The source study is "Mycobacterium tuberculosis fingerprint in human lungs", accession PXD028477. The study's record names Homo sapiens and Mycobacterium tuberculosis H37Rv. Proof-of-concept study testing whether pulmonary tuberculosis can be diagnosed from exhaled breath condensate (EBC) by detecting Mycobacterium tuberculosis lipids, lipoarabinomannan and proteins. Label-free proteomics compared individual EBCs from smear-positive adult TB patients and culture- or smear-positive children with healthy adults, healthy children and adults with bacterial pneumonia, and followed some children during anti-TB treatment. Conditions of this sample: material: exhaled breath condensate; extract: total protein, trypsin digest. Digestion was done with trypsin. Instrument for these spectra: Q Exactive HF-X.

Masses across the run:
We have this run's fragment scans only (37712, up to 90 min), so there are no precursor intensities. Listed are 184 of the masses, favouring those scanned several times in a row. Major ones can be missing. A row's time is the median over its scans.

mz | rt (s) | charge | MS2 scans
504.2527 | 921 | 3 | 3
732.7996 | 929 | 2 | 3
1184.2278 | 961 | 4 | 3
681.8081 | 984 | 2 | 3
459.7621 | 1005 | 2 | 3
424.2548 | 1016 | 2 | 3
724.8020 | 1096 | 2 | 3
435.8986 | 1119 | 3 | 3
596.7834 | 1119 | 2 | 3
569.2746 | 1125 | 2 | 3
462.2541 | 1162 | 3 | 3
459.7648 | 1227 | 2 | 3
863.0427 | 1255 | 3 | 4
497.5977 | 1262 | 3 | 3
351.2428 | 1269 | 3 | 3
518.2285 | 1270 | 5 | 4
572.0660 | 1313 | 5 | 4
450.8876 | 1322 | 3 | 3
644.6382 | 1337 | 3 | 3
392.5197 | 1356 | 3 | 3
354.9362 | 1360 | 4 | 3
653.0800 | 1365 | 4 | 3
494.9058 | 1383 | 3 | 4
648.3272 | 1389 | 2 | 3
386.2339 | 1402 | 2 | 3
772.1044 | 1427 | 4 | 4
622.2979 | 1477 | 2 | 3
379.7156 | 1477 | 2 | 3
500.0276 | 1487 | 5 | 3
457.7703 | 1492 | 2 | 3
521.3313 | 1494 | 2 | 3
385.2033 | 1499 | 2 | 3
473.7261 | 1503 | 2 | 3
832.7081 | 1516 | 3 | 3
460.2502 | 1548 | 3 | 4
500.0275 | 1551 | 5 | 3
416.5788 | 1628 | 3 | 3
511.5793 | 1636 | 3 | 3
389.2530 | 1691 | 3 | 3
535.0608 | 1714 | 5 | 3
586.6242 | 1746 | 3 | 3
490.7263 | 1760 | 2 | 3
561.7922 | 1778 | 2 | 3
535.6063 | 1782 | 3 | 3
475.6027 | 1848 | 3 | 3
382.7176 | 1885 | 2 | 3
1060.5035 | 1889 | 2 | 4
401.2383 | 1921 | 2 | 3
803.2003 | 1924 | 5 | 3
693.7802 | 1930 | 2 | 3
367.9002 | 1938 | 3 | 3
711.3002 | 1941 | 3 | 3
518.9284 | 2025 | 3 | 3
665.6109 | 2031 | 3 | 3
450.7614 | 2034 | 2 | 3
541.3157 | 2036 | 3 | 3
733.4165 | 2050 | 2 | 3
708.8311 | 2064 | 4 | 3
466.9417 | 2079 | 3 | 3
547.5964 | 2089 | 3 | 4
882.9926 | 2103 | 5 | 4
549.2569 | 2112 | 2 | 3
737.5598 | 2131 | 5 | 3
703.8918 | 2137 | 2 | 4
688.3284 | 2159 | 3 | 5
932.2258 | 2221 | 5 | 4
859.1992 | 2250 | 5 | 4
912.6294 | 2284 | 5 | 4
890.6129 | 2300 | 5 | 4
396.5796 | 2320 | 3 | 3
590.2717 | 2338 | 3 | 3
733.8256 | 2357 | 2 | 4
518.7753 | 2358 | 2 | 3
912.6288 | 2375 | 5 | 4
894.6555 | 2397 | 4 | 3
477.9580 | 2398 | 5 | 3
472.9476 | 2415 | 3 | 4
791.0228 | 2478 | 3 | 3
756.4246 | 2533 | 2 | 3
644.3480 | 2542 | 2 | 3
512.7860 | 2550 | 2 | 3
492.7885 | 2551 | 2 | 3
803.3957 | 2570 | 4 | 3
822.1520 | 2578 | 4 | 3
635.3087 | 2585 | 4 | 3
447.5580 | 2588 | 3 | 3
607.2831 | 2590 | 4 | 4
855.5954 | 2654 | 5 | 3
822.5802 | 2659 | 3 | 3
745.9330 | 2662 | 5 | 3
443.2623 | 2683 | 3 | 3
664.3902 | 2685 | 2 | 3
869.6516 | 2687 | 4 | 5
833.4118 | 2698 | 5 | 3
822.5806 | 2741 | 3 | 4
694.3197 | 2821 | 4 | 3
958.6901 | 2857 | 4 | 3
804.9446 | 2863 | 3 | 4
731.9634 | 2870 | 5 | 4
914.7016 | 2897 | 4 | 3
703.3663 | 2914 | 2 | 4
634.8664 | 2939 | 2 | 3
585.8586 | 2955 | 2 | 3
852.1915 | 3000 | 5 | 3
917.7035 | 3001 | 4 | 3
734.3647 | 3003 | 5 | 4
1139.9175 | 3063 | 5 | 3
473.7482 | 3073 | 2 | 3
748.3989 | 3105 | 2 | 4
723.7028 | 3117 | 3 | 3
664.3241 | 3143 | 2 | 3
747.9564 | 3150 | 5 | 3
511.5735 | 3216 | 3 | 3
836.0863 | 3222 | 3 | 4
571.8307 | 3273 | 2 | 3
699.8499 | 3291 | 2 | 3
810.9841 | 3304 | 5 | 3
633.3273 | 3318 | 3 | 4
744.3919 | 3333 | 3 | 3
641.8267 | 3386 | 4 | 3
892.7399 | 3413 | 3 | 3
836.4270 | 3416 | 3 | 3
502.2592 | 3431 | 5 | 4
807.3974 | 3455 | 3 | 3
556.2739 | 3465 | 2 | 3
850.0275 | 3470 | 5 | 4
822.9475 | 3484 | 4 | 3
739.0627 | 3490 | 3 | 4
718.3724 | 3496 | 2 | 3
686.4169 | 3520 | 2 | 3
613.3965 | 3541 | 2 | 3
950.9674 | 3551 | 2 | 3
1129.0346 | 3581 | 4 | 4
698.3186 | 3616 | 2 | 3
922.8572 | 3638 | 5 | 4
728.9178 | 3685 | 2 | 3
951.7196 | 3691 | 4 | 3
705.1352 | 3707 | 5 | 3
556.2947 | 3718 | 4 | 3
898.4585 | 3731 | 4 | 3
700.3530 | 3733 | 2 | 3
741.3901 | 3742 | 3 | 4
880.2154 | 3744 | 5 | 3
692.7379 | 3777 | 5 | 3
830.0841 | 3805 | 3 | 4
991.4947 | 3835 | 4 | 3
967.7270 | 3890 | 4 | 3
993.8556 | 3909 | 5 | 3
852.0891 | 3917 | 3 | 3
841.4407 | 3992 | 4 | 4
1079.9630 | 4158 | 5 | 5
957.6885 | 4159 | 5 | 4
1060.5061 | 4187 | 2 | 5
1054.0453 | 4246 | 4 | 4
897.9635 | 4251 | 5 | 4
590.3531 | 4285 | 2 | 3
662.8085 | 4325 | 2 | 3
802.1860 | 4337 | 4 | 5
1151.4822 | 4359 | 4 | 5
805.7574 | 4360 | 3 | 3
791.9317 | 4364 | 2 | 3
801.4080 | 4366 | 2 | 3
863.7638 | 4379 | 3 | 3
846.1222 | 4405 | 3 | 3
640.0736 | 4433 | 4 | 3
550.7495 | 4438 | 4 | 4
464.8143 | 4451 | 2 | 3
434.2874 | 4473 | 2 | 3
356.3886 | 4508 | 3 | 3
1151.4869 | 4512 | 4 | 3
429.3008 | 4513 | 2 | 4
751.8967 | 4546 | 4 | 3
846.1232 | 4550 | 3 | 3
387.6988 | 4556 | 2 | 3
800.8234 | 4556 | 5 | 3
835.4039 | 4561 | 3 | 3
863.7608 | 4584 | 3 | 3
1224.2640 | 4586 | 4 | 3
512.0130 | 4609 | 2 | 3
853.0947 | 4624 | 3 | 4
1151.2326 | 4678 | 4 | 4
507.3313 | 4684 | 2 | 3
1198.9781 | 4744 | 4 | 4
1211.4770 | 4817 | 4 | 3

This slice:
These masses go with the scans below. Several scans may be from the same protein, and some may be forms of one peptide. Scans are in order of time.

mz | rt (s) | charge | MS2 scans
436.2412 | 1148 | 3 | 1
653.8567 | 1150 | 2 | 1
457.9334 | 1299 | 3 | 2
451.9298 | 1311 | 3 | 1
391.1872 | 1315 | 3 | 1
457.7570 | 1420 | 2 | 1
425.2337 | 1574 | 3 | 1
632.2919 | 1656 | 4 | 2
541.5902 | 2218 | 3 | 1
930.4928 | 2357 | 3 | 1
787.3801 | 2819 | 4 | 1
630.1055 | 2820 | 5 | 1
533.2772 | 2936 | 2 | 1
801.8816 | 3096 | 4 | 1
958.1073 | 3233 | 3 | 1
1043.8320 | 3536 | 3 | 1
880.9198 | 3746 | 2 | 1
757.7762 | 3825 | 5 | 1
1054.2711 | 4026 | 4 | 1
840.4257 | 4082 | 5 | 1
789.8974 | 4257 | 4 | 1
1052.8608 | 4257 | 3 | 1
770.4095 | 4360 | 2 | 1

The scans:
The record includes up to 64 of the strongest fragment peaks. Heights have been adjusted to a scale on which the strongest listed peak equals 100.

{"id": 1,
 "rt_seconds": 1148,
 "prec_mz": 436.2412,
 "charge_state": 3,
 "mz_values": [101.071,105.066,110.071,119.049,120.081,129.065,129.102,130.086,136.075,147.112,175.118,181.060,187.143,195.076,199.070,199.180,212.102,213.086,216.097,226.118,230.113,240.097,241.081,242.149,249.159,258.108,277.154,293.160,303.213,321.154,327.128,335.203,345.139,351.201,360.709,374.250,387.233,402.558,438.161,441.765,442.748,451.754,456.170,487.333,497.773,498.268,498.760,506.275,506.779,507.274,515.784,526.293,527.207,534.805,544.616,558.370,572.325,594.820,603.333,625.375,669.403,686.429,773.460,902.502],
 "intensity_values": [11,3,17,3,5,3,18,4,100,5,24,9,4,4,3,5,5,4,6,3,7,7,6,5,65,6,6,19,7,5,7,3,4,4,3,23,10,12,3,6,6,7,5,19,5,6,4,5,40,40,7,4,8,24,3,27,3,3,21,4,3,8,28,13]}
Top candidate: YIQESQALAKR [0.99]
Matched peaks: 175.118 y1; 303.213 y2; 374.250 y3; 487.333 y4; 558.370 y5; 686.429 y6; 773.460 y7; 387.233 y7++; 902.502 y8; 451.754 y8++; 515.784 y9++; 572.325 y10++; 277.154 b2; 669.403 y6-NH3; 335.203 y6-NH3++; 442.748 y8-H2O++; 506.779 y9-H2O++; 507.274 y9-NH3++; 249.159 a2; 216.097 internal SQ; 230.113 internal QE-CO; 240.097 internal QE-H2O; 242.149 internal IQ; 258.108 internal QE; 327.128 internal QES-H2O; 345.139 internal QES; 101.071 imm. Q; 136.075 imm. Y

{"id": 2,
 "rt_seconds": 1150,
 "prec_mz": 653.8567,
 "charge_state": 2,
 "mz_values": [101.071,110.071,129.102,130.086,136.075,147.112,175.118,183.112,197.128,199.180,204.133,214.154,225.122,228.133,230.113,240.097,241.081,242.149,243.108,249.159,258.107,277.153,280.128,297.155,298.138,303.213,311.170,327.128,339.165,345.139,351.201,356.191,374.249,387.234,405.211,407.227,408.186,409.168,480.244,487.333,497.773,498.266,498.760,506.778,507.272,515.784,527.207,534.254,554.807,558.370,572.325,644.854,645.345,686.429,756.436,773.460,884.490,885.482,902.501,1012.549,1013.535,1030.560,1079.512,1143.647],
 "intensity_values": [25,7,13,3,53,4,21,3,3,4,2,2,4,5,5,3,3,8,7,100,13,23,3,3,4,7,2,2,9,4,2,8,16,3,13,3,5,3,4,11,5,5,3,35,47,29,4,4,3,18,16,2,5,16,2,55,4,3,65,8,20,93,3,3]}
The same neutral mass as scan 1, in a different charge state and at about the same time. Shared peaks include scan 1's y4, y5, y6, y7, y7++, y8, y9++ and y10++.
Top candidate: YIQESQALAKR [0.99]
Matched peaks: 175.118 y1; 303.213 y2; 374.249 y3; 487.333 y4; 558.370 y5; 686.429 y6; 773.460 y7; 387.234 y7++; 902.501 y8; 1030.560 y9; 515.784 y9++; 1143.647 y10; 572.325 y10++; 277.153 b2; 405.211 b3; 534.254 b4; 756.436 y7-NH3; 884.490 y8-H2O; 885.482 y8-NH3; 1012.549 y9-H2O; 1013.535 y9-NH3; 506.778 y9-H2O++; 507.272 y9-NH3++; 249.159 a2; 644.854 precursor-H2O++; 645.345 precursor-NH3++; 214.154 internal IQ-CO; 230.113 internal QE-CO; 240.097 internal QE-H2O; 242.149 internal IQ; 258.107 internal QE; 327.128 internal QES-H2O; 345.139 internal QES; 101.071 imm. Q; 136.075 imm. Y

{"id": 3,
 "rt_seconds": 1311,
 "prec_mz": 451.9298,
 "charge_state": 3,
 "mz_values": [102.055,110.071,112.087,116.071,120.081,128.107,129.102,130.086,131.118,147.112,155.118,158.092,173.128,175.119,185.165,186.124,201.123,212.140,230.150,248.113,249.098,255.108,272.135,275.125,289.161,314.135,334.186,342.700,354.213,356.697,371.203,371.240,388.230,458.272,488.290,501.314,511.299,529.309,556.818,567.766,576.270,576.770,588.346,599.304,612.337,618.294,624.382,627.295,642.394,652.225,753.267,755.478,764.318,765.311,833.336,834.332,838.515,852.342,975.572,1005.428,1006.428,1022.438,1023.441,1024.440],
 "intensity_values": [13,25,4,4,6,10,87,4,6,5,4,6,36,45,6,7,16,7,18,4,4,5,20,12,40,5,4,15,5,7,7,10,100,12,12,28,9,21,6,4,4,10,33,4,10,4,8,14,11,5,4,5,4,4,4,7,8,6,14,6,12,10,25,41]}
Top candidate: IQHHT[Dehydrated]LLASPVR [0.90]
Matched peaks: 175.119 y1; 371.240 y3; 186.124 y3++; 458.272 y4; 529.309 y5; 642.394 y6; 755.478 y7; 838.515 y8; 975.572 y9; 488.290 y9++; 556.818 y10++; 599.304 b5; 356.697 b6++; 158.092 y1-NH3; 354.213 y3-NH3; 511.299 y5-H2O; 624.382 y6-H2O; 612.337 y11-NH3++; 334.186 internal HT[Dehydrated]L; 110.071 imm. H; 112.087 imm. R-NH3

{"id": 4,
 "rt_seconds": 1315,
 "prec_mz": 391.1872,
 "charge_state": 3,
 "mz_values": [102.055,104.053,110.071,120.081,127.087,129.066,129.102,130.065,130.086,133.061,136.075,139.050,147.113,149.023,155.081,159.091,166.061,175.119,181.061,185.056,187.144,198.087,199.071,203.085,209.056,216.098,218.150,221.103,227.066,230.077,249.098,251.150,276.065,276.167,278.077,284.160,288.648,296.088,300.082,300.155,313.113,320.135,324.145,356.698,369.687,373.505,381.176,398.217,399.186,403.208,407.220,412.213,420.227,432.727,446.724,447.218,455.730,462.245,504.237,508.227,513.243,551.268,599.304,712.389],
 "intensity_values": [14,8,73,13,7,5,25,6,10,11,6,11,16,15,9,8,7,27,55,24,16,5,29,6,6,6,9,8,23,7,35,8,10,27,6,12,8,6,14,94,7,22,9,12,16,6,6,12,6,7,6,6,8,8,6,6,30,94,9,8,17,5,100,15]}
Top candidate: EDNTIHWTR [0.99]
Matched peaks: 175.119 y1; 276.167 y2; 462.245 y3; 599.304 y4; 300.155 y4++; 712.389 y5; 356.698 y5++; 407.220 y6++; 398.217 y6-H2O++; 455.730 y7-NH3++; 513.243 y8-NH3++; 227.066 b2-H2O; 102.055 a1; 198.087 internal NT-H2O; 216.098 internal NT; 230.077 internal DN; 251.150 internal IH; 324.145 internal HW; 110.071 imm. H; 159.091 imm. W

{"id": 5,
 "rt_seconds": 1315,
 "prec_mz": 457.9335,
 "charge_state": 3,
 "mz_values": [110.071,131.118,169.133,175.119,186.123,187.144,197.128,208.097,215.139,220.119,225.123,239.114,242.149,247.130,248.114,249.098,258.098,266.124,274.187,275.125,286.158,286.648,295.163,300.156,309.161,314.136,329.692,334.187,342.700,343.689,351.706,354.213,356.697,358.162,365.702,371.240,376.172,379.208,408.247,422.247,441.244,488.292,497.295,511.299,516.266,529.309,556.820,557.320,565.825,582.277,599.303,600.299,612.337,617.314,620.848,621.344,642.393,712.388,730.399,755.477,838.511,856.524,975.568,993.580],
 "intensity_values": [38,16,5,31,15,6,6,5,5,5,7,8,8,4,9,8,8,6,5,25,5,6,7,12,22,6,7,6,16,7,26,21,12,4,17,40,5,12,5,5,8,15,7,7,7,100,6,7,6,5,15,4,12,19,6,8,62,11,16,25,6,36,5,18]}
Relative to scan 3, this peptide measures about 18.01 Da heavier. Shared peaks include scan 3's y1, y3, y3++, y5, y6 and y7. Shifted by that mass, divided by the ion's charge: that scan's b5 to 617.314, b6++ to 365.702, y8 to 856.524, y9 to 993.580, y9++ to 497.295.
Top candidate: IQHHTLLASPVR [0.99]
Matched peaks: 175.119 y1; 274.187 y2; 371.240 y3; 186.123 y3++; 529.309 y5; 642.393 y6; 755.477 y7; 856.524 y8; 993.580 y9; 497.295 y9++; 565.825 y10++; 242.149 b2; 379.208 b3; 516.266 b4; 617.314 b5; 309.161 b5++; 730.399 b6; 365.702 b6++; 422.247 b7++; 354.213 y3-NH3; 441.244 y4-NH3; 511.299 y5-H2O; 838.511 y8-H2O; 975.568 y9-H2O; 488.292 y9-H2O++; 556.820 y10-H2O++; 620.848 y11-H2O++; 621.344 y11-NH3++; 225.123 b2-NH3; 599.303 b5-H2O; 300.156 b5-H2O++; 712.388 b6-H2O; 356.697 b6-H2O++; 169.133 internal PV-CO; 187.144 internal TL-CO; 197.128 internal PV; 215.139 internal TL; 239.114 internal HT; 247.130 internal HH-CO; 266.124 internal QH; 275.125 internal HH; 358.162 internal HHT-H2O; 376.172 internal HHT; 110.071 imm. H; 557.320 y10-H2O++ isotope

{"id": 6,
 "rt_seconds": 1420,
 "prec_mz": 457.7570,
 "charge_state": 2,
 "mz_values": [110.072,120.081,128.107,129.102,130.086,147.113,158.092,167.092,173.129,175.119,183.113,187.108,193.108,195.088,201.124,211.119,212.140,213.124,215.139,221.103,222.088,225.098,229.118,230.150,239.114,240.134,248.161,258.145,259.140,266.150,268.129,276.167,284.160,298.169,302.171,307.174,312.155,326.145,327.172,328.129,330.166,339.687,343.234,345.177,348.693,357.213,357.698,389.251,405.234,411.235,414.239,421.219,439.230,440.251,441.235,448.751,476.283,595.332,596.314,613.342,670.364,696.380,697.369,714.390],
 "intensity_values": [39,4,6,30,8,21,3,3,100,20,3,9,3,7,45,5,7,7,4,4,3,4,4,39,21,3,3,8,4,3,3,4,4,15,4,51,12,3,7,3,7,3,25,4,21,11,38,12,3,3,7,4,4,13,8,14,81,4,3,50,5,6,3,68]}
Top candidate: SLTHSLTR [0.99]
Matched peaks: 175.119 y1; 276.167 y2; 389.251 y3; 476.283 y4; 613.342 y5; 307.174 y5++; 714.390 y6; 357.698 y6++; 414.239 y7++; 201.124 b2; 302.171 b3; 439.230 b4; 158.092 y1-NH3; 259.140 y2-NH3; 595.332 y5-H2O; 596.314 y5-NH3; 298.169 y5-H2O++; 696.380 y6-H2O; 697.369 y6-NH3; 348.693 y6-H2O++; 405.234 y7-H2O++; 183.113 b2-H2O; 284.160 b3-H2O; 421.219 b4-H2O; 173.129 a2; 411.235 a4; 448.751 precursor-H2O++; 211.119 internal TH-CO; 215.139 internal LT; 221.103 internal TH-H2O; 225.098 internal HS; 239.114 internal TH; 326.145 internal THS; 110.072 imm. H

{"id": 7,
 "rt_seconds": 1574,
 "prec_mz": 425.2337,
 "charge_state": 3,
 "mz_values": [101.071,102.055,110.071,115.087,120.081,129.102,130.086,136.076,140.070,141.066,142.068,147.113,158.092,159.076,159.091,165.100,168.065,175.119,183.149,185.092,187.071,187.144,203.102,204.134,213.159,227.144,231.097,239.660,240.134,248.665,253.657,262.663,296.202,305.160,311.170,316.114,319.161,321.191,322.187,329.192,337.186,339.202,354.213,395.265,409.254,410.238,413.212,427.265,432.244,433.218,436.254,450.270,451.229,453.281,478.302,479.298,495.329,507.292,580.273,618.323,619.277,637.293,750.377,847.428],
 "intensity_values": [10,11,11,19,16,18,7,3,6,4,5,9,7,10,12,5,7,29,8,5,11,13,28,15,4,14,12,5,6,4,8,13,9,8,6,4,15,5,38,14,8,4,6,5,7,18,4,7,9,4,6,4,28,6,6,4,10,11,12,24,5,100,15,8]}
Top candidate: QKVAPLGEEFR [0.99]
Matched peaks: 175.119 y1; 322.187 y2; 451.229 y3; 580.273 y4; 637.293 y5; 750.377 y6; 847.428 y7; 427.265 b4; 262.663 b5++; 158.092 y1-NH3; 305.160 y2-NH3; 433.218 y3-H2O; 619.277 y5-H2O; 240.134 b2-NH3; 120.081 b2-H2O++; 339.202 b3-NH3; 409.254 b4-H2O; 410.238 b4-NH3; 507.292 b5-NH3; 253.657 b5-H2O++; 101.071 a1; 159.076 internal GE-CO; 187.071 internal GE; 316.114 internal GEE; 102.055 imm. E

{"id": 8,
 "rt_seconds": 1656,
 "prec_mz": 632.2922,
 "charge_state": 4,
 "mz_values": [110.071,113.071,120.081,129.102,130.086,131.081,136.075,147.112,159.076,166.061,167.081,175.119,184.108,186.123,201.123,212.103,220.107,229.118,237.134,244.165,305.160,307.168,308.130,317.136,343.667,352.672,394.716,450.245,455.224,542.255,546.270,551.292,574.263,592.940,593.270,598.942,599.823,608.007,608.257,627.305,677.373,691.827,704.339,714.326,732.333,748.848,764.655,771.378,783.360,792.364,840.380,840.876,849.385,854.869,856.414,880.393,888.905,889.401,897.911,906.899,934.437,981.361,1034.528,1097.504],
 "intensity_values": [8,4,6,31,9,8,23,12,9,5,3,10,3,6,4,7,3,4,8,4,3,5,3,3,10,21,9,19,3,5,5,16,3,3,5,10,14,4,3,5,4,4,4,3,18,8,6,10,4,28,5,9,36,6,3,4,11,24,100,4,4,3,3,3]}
Top candidate: GTGKEC[Carbamidomethyl]VPNSNERYYGYTGAFR [0.99]
Matched peaks: 175.119 y1; 450.245 y4; 551.292 y5; 771.378 y7; 934.437 y8; 1097.504 y9; 627.305 y10++; 691.827 y11++; 748.848 y12++; 792.364 y13++; 849.385 y14++; 897.911 y15++; 598.942 y15+++; 159.076 b2; 317.136 b6++; 732.333 b7; 906.899 b16++; 305.160 y2-NH3; 783.360 y13-H2O++; 840.380 y14-H2O++; 840.876 y14-NH3++; 888.905 y15-H2O++; 889.401 y15-NH3++; 455.224 b5-H2O; 308.130 b6-H2O++; 714.326 b7-H2O; 131.081 a2; 704.339 a7; 184.108 internal PN-CO; 186.123 internal GK; 212.103 internal PN; 120.081 imm. F; 136.075 imm. Y

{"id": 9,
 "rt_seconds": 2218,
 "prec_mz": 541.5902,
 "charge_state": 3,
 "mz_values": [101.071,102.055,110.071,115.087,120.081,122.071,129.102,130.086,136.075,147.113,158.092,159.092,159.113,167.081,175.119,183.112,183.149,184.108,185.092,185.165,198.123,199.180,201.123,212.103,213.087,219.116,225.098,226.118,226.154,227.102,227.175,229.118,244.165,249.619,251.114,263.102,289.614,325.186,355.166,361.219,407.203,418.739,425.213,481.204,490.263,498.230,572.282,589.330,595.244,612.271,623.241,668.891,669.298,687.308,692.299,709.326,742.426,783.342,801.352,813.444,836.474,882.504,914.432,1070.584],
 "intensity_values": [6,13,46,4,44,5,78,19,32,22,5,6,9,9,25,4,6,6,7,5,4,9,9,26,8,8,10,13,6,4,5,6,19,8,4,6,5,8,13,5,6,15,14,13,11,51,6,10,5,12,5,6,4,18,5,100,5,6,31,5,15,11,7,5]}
Top candidate: HSTVFDNLPNPED[Dehydrated]R [0.55]; alternatively HSTVFDNLPNPE[Dehydrated]DR [0.35]
Localization is not certain.
Matched peaks (top candidate): 175.119 y1; 498.230 y4; 249.619 y4++; 612.271 y5; 709.326 y6; 355.166 y6++; 225.098 b2; 425.213 b4; 572.282 b5; 687.308 b6; 801.352 b7; 914.432 b8; 158.092 y1-NH3; 481.204 y4-NH3; 595.244 y5-NH3; 692.299 y6-NH3; 407.203 b4-H2O; 669.298 b6-H2O; 783.342 b7-H2O; 183.112 internal TV-H2O; 184.108 internal PN-CO; 201.123 internal TV; 212.103 internal PN; 227.102 internal PE; 263.102 internal FD; 325.186 internal NLP; 102.055 imm. E; 110.071 imm. H; 120.081 imm. F

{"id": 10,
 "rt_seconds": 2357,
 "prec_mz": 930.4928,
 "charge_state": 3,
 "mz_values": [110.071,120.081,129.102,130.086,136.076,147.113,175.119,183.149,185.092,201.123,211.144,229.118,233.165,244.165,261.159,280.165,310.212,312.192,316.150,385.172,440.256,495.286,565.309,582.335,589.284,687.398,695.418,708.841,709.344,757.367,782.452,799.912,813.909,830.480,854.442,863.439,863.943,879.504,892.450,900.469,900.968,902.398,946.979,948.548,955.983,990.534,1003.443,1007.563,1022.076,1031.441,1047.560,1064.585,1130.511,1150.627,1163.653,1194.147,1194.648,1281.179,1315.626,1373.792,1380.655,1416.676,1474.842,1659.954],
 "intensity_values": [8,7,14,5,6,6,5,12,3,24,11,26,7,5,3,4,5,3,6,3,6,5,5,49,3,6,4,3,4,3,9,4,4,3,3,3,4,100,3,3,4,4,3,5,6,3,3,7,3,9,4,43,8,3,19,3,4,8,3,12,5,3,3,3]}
Top candidate: VESSSGEAFHVGKTPIVGQPSIPGGPVR [0.99]
Matched peaks: 175.119 y1; 582.335 y6; 695.418 y7; 782.452 y8; 879.504 y9; 440.256 y9++; 1007.563 y10; 1064.585 y11; 1163.653 y12; 1373.792 y14; 687.398 y14++; 1474.842 y15; 1659.954 y17; 830.480 y17++; 948.548 y19++; 1022.076 y20++; 1150.627 y23++; 1194.147 y24++; 1281.179 y26++; 229.118 b2; 316.150 b3; 1031.441 b10; 1130.511 b11; 1315.626 b13; 1416.676 b14; 708.841 b14++; 757.367 b15++; 813.909 b16++; 863.439 b17++; 955.983 b19++; 565.309 y6-NH3; 990.534 y10-NH3; 1047.560 y11-NH3; 385.172 b4-H2O; 854.442 b17-H2O++; 946.979 b19-H2O++; 201.123 a2; 1003.443 a10; 183.149 internal PI-CO; 185.092 internal PS; 211.144 internal PI; 310.212 internal PIV; 312.192 internal TPI; 110.071 imm. H; 120.081 imm. F; 709.344 b14++ isotope; 863.943 b17++ isotope; 1194.648 y24++ isotope

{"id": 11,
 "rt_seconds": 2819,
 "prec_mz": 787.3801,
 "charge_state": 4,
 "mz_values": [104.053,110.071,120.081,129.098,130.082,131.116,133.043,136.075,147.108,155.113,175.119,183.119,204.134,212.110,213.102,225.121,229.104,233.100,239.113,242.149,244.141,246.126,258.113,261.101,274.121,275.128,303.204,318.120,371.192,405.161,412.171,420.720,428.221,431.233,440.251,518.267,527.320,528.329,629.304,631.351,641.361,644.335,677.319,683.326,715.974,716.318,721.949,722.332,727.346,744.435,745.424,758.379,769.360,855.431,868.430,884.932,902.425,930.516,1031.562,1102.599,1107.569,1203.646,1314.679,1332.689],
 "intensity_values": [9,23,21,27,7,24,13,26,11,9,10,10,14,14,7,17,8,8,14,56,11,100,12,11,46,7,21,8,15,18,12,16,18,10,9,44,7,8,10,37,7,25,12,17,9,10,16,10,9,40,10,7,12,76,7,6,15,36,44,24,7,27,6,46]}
Top candidate: C[Carbamidomethyl]LMEGAGDVAFVKHSTVFDNLPNPEDRK [0.90]
Matched peaks: 644.335 y5; 758.379 y6; 855.431 y7; 428.221 y7++; 884.932 y15++; 1107.569 y19++; 274.121 b2; 405.161 b3; 133.043 a1; 246.126 a2; 104.053 imm. M; 110.071 imm. H; 120.081 imm. F

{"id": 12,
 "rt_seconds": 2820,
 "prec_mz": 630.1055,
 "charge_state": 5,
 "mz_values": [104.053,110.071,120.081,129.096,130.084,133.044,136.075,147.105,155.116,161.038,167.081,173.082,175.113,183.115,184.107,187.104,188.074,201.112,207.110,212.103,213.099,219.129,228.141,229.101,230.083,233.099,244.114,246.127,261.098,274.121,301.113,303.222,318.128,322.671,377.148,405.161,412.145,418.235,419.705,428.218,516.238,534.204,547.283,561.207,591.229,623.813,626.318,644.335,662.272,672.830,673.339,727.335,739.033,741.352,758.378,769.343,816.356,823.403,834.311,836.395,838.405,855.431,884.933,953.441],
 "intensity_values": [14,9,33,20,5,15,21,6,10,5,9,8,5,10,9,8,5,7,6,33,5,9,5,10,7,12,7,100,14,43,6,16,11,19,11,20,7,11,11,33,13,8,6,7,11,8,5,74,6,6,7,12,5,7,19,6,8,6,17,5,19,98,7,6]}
The same neutral mass as scan 11, in a different charge state and at about the same time. The peaks in common include scan 11's b2, b3, y5, y6, y7, y7++ and y15++.
Top candidate: C[Carbamidomethyl]LMEGAGDVAFVKHSTVFDNLPNPEDRK [0.90]
Matched peaks: 547.283 y4; 644.335 y5; 322.671 y5++; 758.378 y6; 855.431 y7; 428.218 y7++; 672.830 y11++; 884.933 y15++; 274.121 b2; 405.161 b3; 534.204 b4; 591.229 b5; 834.311 b8; 130.084 y1-NH3; 201.112 y3-NH3++; 741.352 y6-NH3; 838.405 y7-NH3; 419.705 y7-NH3++; 133.044 a1; 246.127 a2; 184.107 internal PN-CO; 212.103 internal PN; 301.113 internal GAGD; 104.053 imm. M; 110.071 imm. H; 120.081 imm. F

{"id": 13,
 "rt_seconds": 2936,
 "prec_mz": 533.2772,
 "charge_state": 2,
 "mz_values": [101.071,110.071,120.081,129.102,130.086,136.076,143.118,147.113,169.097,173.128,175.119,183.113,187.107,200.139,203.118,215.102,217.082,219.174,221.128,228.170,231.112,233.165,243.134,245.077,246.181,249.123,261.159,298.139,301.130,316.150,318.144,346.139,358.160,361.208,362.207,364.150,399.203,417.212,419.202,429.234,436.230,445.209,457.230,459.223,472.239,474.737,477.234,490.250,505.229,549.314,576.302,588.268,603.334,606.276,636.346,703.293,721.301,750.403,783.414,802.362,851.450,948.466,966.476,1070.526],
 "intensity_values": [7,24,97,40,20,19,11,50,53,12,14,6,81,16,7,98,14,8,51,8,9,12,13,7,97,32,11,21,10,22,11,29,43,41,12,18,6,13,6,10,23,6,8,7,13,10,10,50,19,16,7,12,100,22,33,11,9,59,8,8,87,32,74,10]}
Top candidate: VDTFLEDVK [0.99]
Matched peaks: 147.113 y1; 246.181 y2; 361.208 y3; 490.250 y4; 603.334 y5; 750.403 y6; 851.450 y7; 966.476 y8; 215.102 b2; 316.150 b3; 576.302 b5; 129.102 y1-H2O; 130.086 y1-NH3; 228.170 y2-H2O; 472.239 y4-H2O; 948.466 y8-H2O; 474.737 y8-H2O++; 298.139 b3-H2O; 445.209 b4-H2O; 802.362 b7-H2O; 187.107 a2; 217.082 internal DT; 221.128 internal TF-CO; 231.112 internal TF-H2O; 233.165 internal FL-CO; 243.134 internal LE; 245.077 internal ED; 249.123 internal TF; 261.159 internal FL; 346.139 internal DTF-H2O; 358.160 internal LED; 362.207 internal TFL; 364.150 internal DTF; 457.230 internal LEDV; 477.234 internal DTFL; 505.229 internal FLED; 120.081 imm. F

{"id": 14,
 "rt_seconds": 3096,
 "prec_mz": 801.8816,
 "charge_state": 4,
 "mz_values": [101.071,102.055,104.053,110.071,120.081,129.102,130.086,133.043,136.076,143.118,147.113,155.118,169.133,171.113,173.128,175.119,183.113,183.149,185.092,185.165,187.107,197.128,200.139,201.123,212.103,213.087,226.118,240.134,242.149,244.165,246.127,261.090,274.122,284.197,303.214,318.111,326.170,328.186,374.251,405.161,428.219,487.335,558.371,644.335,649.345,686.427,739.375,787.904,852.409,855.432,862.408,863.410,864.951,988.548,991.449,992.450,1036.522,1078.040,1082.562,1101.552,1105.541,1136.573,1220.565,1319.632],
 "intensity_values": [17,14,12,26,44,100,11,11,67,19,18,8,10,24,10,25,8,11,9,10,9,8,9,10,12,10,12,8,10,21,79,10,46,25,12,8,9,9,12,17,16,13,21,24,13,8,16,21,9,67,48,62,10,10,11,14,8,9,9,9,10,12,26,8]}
Top candidate: C[Carbamidomethyl]LMEGAGDVAFVK[Carboxymethyl]HSTVFDNLPNPEDRK [0.30]
Matched peaks: 147.113 y1; 303.214 y2; 644.335 y5; 855.432 y7; 428.219 y7++; 1082.562 y9; 1136.573 y19++; 274.122 b2; 405.161 b3; 129.102 y1-H2O; 130.086 y1-NH3; 133.043 a1; 246.127 a2; 318.111 internal MEG; 102.055 imm. E; 104.053 imm. M; 110.071 imm. H; 120.081 imm. F

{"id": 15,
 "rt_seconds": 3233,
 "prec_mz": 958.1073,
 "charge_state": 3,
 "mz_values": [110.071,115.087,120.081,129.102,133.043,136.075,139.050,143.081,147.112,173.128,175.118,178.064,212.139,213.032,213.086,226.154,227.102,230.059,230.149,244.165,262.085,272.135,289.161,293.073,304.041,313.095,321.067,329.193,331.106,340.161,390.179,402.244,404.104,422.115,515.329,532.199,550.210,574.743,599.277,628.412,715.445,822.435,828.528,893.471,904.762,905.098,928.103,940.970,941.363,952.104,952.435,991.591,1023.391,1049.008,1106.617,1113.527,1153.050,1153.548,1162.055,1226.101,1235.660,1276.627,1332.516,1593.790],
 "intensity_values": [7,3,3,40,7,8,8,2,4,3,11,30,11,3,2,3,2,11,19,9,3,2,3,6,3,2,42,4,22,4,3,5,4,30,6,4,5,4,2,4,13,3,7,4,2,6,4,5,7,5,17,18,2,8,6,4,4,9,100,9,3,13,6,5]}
Top candidate: C[Carbamidomethyl]C[Carbamidomethyl]TKPESERMPC[Carbamidomethyl]TEDYLSLILNR [0.99]
Matched peaks: 175.118 y1; 289.161 y2; 402.244 y3; 515.329 y4; 628.412 y5; 715.445 y6; 828.528 y7; 991.591 y8; 1106.617 y9; 1235.660 y10; 1593.790 y13; 940.970 y15++; 1049.008 y17++; 1113.527 y18++; 1162.055 y19++; 1226.101 y20++; 1276.627 y21++; 904.762 y22+++; 321.067 b2; 422.115 b3; 550.210 b4; 574.743 b9++; 941.363 b15++; 272.135 y2-NH3; 1153.050 y19-H2O++; 1153.548 y19-NH3++; 404.104 b3-H2O; 532.199 b4-H2O; 133.043 a1; 293.073 a2; 952.104 precursor-H2O+++; 952.435 precursor-NH3+++; 212.139 internal TK-H2O; 226.154 internal KP; 227.102 internal PE; 230.149 internal TK; 262.085 internal C[Carbamidomethyl]T; 390.179 internal C[Carbamidomethyl]TK; 599.277 internal PESER; 136.075 imm. Y; 905.098 y22+++ isotope

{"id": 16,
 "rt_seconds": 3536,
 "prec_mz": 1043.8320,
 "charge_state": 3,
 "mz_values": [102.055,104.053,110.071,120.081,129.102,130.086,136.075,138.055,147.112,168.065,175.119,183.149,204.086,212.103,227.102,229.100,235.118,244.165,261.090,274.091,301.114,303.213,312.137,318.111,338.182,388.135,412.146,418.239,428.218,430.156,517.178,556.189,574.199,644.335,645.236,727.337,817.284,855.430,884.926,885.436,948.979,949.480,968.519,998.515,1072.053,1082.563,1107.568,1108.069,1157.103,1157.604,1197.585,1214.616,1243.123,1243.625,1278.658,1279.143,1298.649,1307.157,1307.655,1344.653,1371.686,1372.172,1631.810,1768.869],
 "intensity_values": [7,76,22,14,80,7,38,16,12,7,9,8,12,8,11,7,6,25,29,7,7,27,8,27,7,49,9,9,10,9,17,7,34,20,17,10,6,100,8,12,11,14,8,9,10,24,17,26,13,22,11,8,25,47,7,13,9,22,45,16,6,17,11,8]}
Relative to scan 12, this peptide measures about 17.02 Da lighter. The peaks in common include scan 12's y5, y7, y7++ and y15++. Shifted by that mass: that scan's b3 to 388.135, b4 to 517.178, b5 to 574.199, b8 to 817.284.
Top candidate: C[Pyro-carbamidomethyl]LMEGAGDVAFVKHSTVFDNLPNPEDRK [0.70]
Matched peaks: 147.112 y1; 303.213 y2; 418.239 y3; 644.335 y5; 855.430 y7; 428.218 y7++; 968.519 y8; 1082.563 y9; 1197.585 y10; 1344.653 y11; 1631.810 y14; 1768.869 y15; 884.926 y15++; 948.979 y16++; 998.515 y17++; 1072.053 y18++; 1107.568 y19++; 1157.103 y20++; 1214.616 y21++; 1243.123 y22++; 1278.658 y23++; 1307.157 y24++; 1371.686 y25++; 388.135 b3; 517.178 b4; 574.199 b5; 645.236 b6; 817.284 b8; 129.102 y1-H2O; 130.086 y1-NH3; 1298.649 y24-NH3++; 556.189 b5-H2O; 229.100 a2; 212.103 internal PN; 227.102 internal PE; 261.090 internal ME; 301.114 internal GAGD; 318.111 internal MEG; 102.055 imm. E; 104.053 imm. M; 110.071 imm. H; 120.081 imm. F; 949.480 y16++ isotope; 1108.069 y19++ isotope; 1157.604 y20++ isotope; 1243.625 y22++ isotope; 1307.655 y24++ isotope

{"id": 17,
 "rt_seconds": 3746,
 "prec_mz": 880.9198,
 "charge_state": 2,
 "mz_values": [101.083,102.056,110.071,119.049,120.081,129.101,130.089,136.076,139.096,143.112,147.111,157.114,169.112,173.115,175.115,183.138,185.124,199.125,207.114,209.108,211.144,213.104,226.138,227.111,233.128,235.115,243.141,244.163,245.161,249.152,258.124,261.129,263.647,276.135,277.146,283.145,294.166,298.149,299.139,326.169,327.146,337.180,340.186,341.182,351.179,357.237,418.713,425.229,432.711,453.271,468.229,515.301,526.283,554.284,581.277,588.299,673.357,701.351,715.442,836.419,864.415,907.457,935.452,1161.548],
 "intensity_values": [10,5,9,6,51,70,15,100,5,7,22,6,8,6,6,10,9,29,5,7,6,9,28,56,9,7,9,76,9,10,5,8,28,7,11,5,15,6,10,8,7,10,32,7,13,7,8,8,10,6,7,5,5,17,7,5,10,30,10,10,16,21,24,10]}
Top candidate: unknown

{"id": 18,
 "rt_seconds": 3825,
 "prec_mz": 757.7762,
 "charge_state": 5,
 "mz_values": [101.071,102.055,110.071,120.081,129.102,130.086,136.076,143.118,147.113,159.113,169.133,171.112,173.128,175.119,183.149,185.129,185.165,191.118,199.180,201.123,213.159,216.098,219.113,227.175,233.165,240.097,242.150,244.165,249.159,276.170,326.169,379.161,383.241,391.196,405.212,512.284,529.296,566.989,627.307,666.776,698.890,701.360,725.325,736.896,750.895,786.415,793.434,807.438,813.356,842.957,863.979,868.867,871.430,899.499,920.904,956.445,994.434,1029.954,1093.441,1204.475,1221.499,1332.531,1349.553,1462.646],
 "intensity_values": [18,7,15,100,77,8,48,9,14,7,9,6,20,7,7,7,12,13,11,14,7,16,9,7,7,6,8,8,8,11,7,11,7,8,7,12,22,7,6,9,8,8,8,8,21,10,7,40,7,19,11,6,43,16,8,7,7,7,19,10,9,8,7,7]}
Top candidate: FKDLGEEHFKGLVLIAFSQYLQQC[Cysteinyl]PFDEHVK [0.90]
Matched peaks: 147.113 y1; 383.241 y3; 512.284 y4; 627.307 y5; 871.430 y7; 1093.441 y8; 1221.499 y9; 1349.553 y10; 1462.646 y11; 813.356 y12++; 920.904 y14++; 994.434 y15++; 1029.954 y16++; 276.170 b2; 391.196 b3; 956.445 b8; 701.360 b12++; 750.895 b13++; 807.438 b14++; 863.979 b15++; 899.499 b16++; 129.102 y1-H2O; 130.086 y1-NH3; 1204.475 y9-NH3; 1332.531 y10-NH3; 666.776 y10-NH3++; 868.867 y13-NH3++; 143.118 internal LG-CO; 171.112 internal LG; 185.129 internal IA; 185.165 internal LV-CO; 191.118 internal AF-CO; 199.180 internal LI-CO; 213.159 internal LV; 216.098 internal SQ; 219.113 internal AF; 227.175 internal LI; 242.150 internal LQ; 379.161 internal SQY; 405.212 internal QYL; 725.325 internal PFDEHV; 101.071 imm. Q; 102.055 imm. E; 110.071 imm. H; 120.081 imm. F; 136.076 imm. Y

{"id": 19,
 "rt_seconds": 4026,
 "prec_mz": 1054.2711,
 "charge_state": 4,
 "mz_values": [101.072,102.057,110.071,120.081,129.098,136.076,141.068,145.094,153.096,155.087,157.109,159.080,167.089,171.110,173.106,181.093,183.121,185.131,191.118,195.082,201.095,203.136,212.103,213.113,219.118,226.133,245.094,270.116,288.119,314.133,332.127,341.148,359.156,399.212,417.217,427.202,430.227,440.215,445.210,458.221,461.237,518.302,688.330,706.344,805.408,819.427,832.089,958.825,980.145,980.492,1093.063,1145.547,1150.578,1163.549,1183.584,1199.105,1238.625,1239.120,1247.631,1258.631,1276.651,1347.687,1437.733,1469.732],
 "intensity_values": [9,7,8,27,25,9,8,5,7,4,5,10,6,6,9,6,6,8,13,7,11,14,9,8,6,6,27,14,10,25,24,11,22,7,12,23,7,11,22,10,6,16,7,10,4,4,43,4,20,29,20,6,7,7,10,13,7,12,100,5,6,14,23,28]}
Top candidate: GTEAVGSTFLEAIPM[Oxidation]SLPPDVEFNRPFLC[Carbamidomethyl]ILYDRNTK [0.90]
Matched peaks: 518.302 y4; 1093.063 y17++; 1150.578 y18++; 1199.105 y19++; 1247.631 y20++; 832.089 y20+++; 1347.687 y22++; 1469.732 y24++; 288.119 b3; 359.156 b4; 458.221 b5; 1163.549 b12; 1276.651 b13; 1238.625 y20-H2O++; 1239.120 y20-NH3++; 1437.733 y24-CH4SO++; 141.068 b2-H2O; 341.148 b4-H2O; 440.215 b5-H2O; 1145.547 b12-H2O; 1258.631 b13-H2O; 430.227 a5; 245.094 internal PM[Oxidation]; 332.127 internal PM[Oxidation]S; 445.210 internal IPM[Oxidation]S; 461.237 internal FLEA; 120.081 imm. F; 136.076 imm. Y

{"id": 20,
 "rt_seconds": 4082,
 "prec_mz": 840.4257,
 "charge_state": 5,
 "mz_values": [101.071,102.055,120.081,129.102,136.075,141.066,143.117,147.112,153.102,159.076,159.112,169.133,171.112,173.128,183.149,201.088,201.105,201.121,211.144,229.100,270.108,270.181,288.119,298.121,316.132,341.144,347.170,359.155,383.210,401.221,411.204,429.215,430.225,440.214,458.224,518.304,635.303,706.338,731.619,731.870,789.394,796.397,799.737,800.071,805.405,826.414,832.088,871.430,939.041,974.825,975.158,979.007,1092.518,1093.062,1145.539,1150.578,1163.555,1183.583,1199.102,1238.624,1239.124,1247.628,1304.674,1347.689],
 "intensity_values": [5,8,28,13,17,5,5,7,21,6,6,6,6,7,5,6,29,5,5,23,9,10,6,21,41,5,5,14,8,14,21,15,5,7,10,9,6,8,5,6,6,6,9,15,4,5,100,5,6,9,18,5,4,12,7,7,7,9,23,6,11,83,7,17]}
Compared with scan 19, this peptide measures about 15.96 Da lighter. Shared peaks include scan 19's b12, y4, y17++, y18++, y19++, y20++, y20+++ and y22++.
Top candidate: GTEAVGSTFLEAIPMSLPPDVEFNRPFLC[Carbamidomethyl]ILYDRNTK [0.90]
Matched peaks: 147.112 y1; 518.304 y4; 796.397 y6; 979.007 y15++; 1093.062 y17++; 1150.578 y18++; 1199.102 y19++; 799.737 y19+++; 1247.628 y20++; 832.088 y20+++; 1347.689 y22++; 974.825 y24+++; 159.076 b2; 288.119 b3; 359.155 b4; 458.224 b5; 1092.518 b11; 1163.555 b12; 129.102 y1-H2O; 1238.624 y20-H2O++; 1239.124 y20-NH3++; 141.066 b2-H2O; 270.108 b3-H2O; 341.144 b4-H2O; 440.214 b5-H2O; 1145.539 b12-H2O; 143.117 internal AV-CO; 171.112 internal AV; 173.128 internal SL-CO; 183.149 internal IP-CO; 201.088 internal EA; 201.105 internal PM-CO; 201.121 internal SL; 211.144 internal IP; 229.100 internal PM; 298.121 internal PMS-H2O; 316.132 internal PMS; 429.215 internal IPMS; 102.055 imm. E; 120.081 imm. F; 136.075 imm. Y; 800.071 y19+++ isotope; 975.158 y24+++ isotope

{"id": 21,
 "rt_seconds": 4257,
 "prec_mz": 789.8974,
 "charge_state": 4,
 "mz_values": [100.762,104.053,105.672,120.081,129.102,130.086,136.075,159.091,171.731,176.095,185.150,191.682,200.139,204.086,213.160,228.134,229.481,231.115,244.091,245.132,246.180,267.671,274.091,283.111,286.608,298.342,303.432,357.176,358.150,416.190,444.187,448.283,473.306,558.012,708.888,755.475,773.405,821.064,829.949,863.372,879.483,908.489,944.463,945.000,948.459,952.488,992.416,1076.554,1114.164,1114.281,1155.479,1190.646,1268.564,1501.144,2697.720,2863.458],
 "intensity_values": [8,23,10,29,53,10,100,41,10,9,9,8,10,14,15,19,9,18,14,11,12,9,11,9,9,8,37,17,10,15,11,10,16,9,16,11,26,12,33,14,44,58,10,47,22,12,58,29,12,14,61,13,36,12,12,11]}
Top candidate: KLEDDFDEYIMVIENIIKSGSDEVQVK [0.90]
Matched peaks: 246.180 y2; 473.306 y4; 948.459 y9; 1076.554 y10; 708.888 y13++; 773.405 y14++; 829.949 y15++; 879.483 y16++; 945.000 y17++; 863.372 b7; 992.416 b8; 1155.479 b9; 1268.564 b10; 129.102 y1-H2O; 130.086 y1-NH3; 200.139 internal NI-CO; 213.160 internal VI; 228.134 internal NI; 231.115 internal MV; 244.091 internal EN; 245.132 internal IM; 357.176 internal IEN; 104.053 imm. M; 120.081 imm. F; 136.075 imm. Y

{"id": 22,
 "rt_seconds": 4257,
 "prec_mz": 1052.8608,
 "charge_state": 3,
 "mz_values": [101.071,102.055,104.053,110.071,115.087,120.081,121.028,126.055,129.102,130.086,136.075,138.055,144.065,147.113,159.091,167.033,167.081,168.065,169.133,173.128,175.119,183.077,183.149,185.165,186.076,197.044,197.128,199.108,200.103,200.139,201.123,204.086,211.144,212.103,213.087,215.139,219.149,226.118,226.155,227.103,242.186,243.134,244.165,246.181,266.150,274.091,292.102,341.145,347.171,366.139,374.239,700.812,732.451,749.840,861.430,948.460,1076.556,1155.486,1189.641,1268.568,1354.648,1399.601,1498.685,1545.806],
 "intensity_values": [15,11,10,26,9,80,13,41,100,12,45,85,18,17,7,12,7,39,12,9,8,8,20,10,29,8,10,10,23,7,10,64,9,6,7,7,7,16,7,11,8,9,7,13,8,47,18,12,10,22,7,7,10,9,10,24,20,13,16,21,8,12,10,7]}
The same neutral mass as scan 21, in a different charge state and at about the same time. The peaks in common include scan 21's b9, b10, y2, y9 and y10.
Top candidate: KLEDDFDEYIMVIENIIKSGSDEVQVK [0.99]
Matched peaks: 147.113 y1; 246.181 y2; 374.239 y3; 861.430 y8; 948.460 y9; 1076.556 y10; 1189.641 y11; 1545.806 y14; 242.186 b2; 1155.486 b9; 1268.568 b10; 1399.601 b11; 1498.685 b12; 749.840 b12++; 129.102 y1-H2O; 130.086 y1-NH3; 101.071 imm. Q; 102.055 imm. E; 104.053 imm. M; 120.081 imm. F; 136.075 imm. Y

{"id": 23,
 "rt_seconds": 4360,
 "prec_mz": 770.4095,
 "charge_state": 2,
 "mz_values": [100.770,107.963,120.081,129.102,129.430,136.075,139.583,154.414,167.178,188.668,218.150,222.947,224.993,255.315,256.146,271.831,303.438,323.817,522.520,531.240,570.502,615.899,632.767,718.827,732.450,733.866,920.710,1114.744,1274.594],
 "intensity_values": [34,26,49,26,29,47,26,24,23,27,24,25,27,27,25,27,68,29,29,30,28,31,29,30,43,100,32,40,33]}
Top candidate: not identified

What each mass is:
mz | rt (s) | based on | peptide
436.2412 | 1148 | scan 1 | YIQESQALAKR
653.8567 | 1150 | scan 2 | YIQESQALAKR
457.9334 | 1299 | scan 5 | IQHHTLLASPVR
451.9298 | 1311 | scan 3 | IQHHT[Dehydrated]LLASPVR
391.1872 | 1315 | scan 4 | EDNTIHWTR
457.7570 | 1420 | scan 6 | SLTHSLTR
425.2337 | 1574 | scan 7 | QKVAPLGEEFR
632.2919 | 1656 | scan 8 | GTGKEC[Carbamidomethyl]VPNSNERYYGYTGAFR
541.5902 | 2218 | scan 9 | HSTVFDNLPNPED[Dehydrated]R (site uncertain)
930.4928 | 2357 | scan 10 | VESSSGEAFHVGKTPIVGQPSIPGGPVR
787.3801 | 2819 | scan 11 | C[Carbamidomethyl]LMEGAGDVAFVKHSTVFDNLPNPEDRK
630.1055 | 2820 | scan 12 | C[Carbamidomethyl]LMEGAGDVAFVKHSTVFDNLPNPEDRK
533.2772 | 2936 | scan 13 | VDTFLEDVK
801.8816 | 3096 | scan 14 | C[Carbamidomethyl]LMEGAGDVAFVK[Carboxymethyl]HSTVFDNLPNPEDRK (only a guess)
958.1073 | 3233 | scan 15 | C[Carbamidomethyl]C[Carbamidomethyl]TKPESERMPC[Carbamidomethyl]TEDYLSLILNR
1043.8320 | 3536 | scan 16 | C[Pyro-carbamidomethyl]LMEGAGDVAFVKHSTVFDNLPNPEDRK (uncertain)
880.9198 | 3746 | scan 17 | not assigned
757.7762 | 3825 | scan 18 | FKDLGEEHFKGLVLIAFSQYLQQC[Cysteinyl]PFDEHVK
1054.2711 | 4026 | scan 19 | GTEAVGSTFLEAIPM[Oxidation]SLPPDVEFNRPFLC[Carbamidomethyl]ILYDRNTK
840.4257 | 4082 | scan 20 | GTEAVGSTFLEAIPMSLPPDVEFNRPFLC[Carbamidomethyl]ILYDRNTK
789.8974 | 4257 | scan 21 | KLEDDFDEYIMVIENIIKSGSDEVQVK
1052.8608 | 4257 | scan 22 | KLEDDFDEYIMVIENIIKSGSDEVQVK
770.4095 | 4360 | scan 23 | not assigned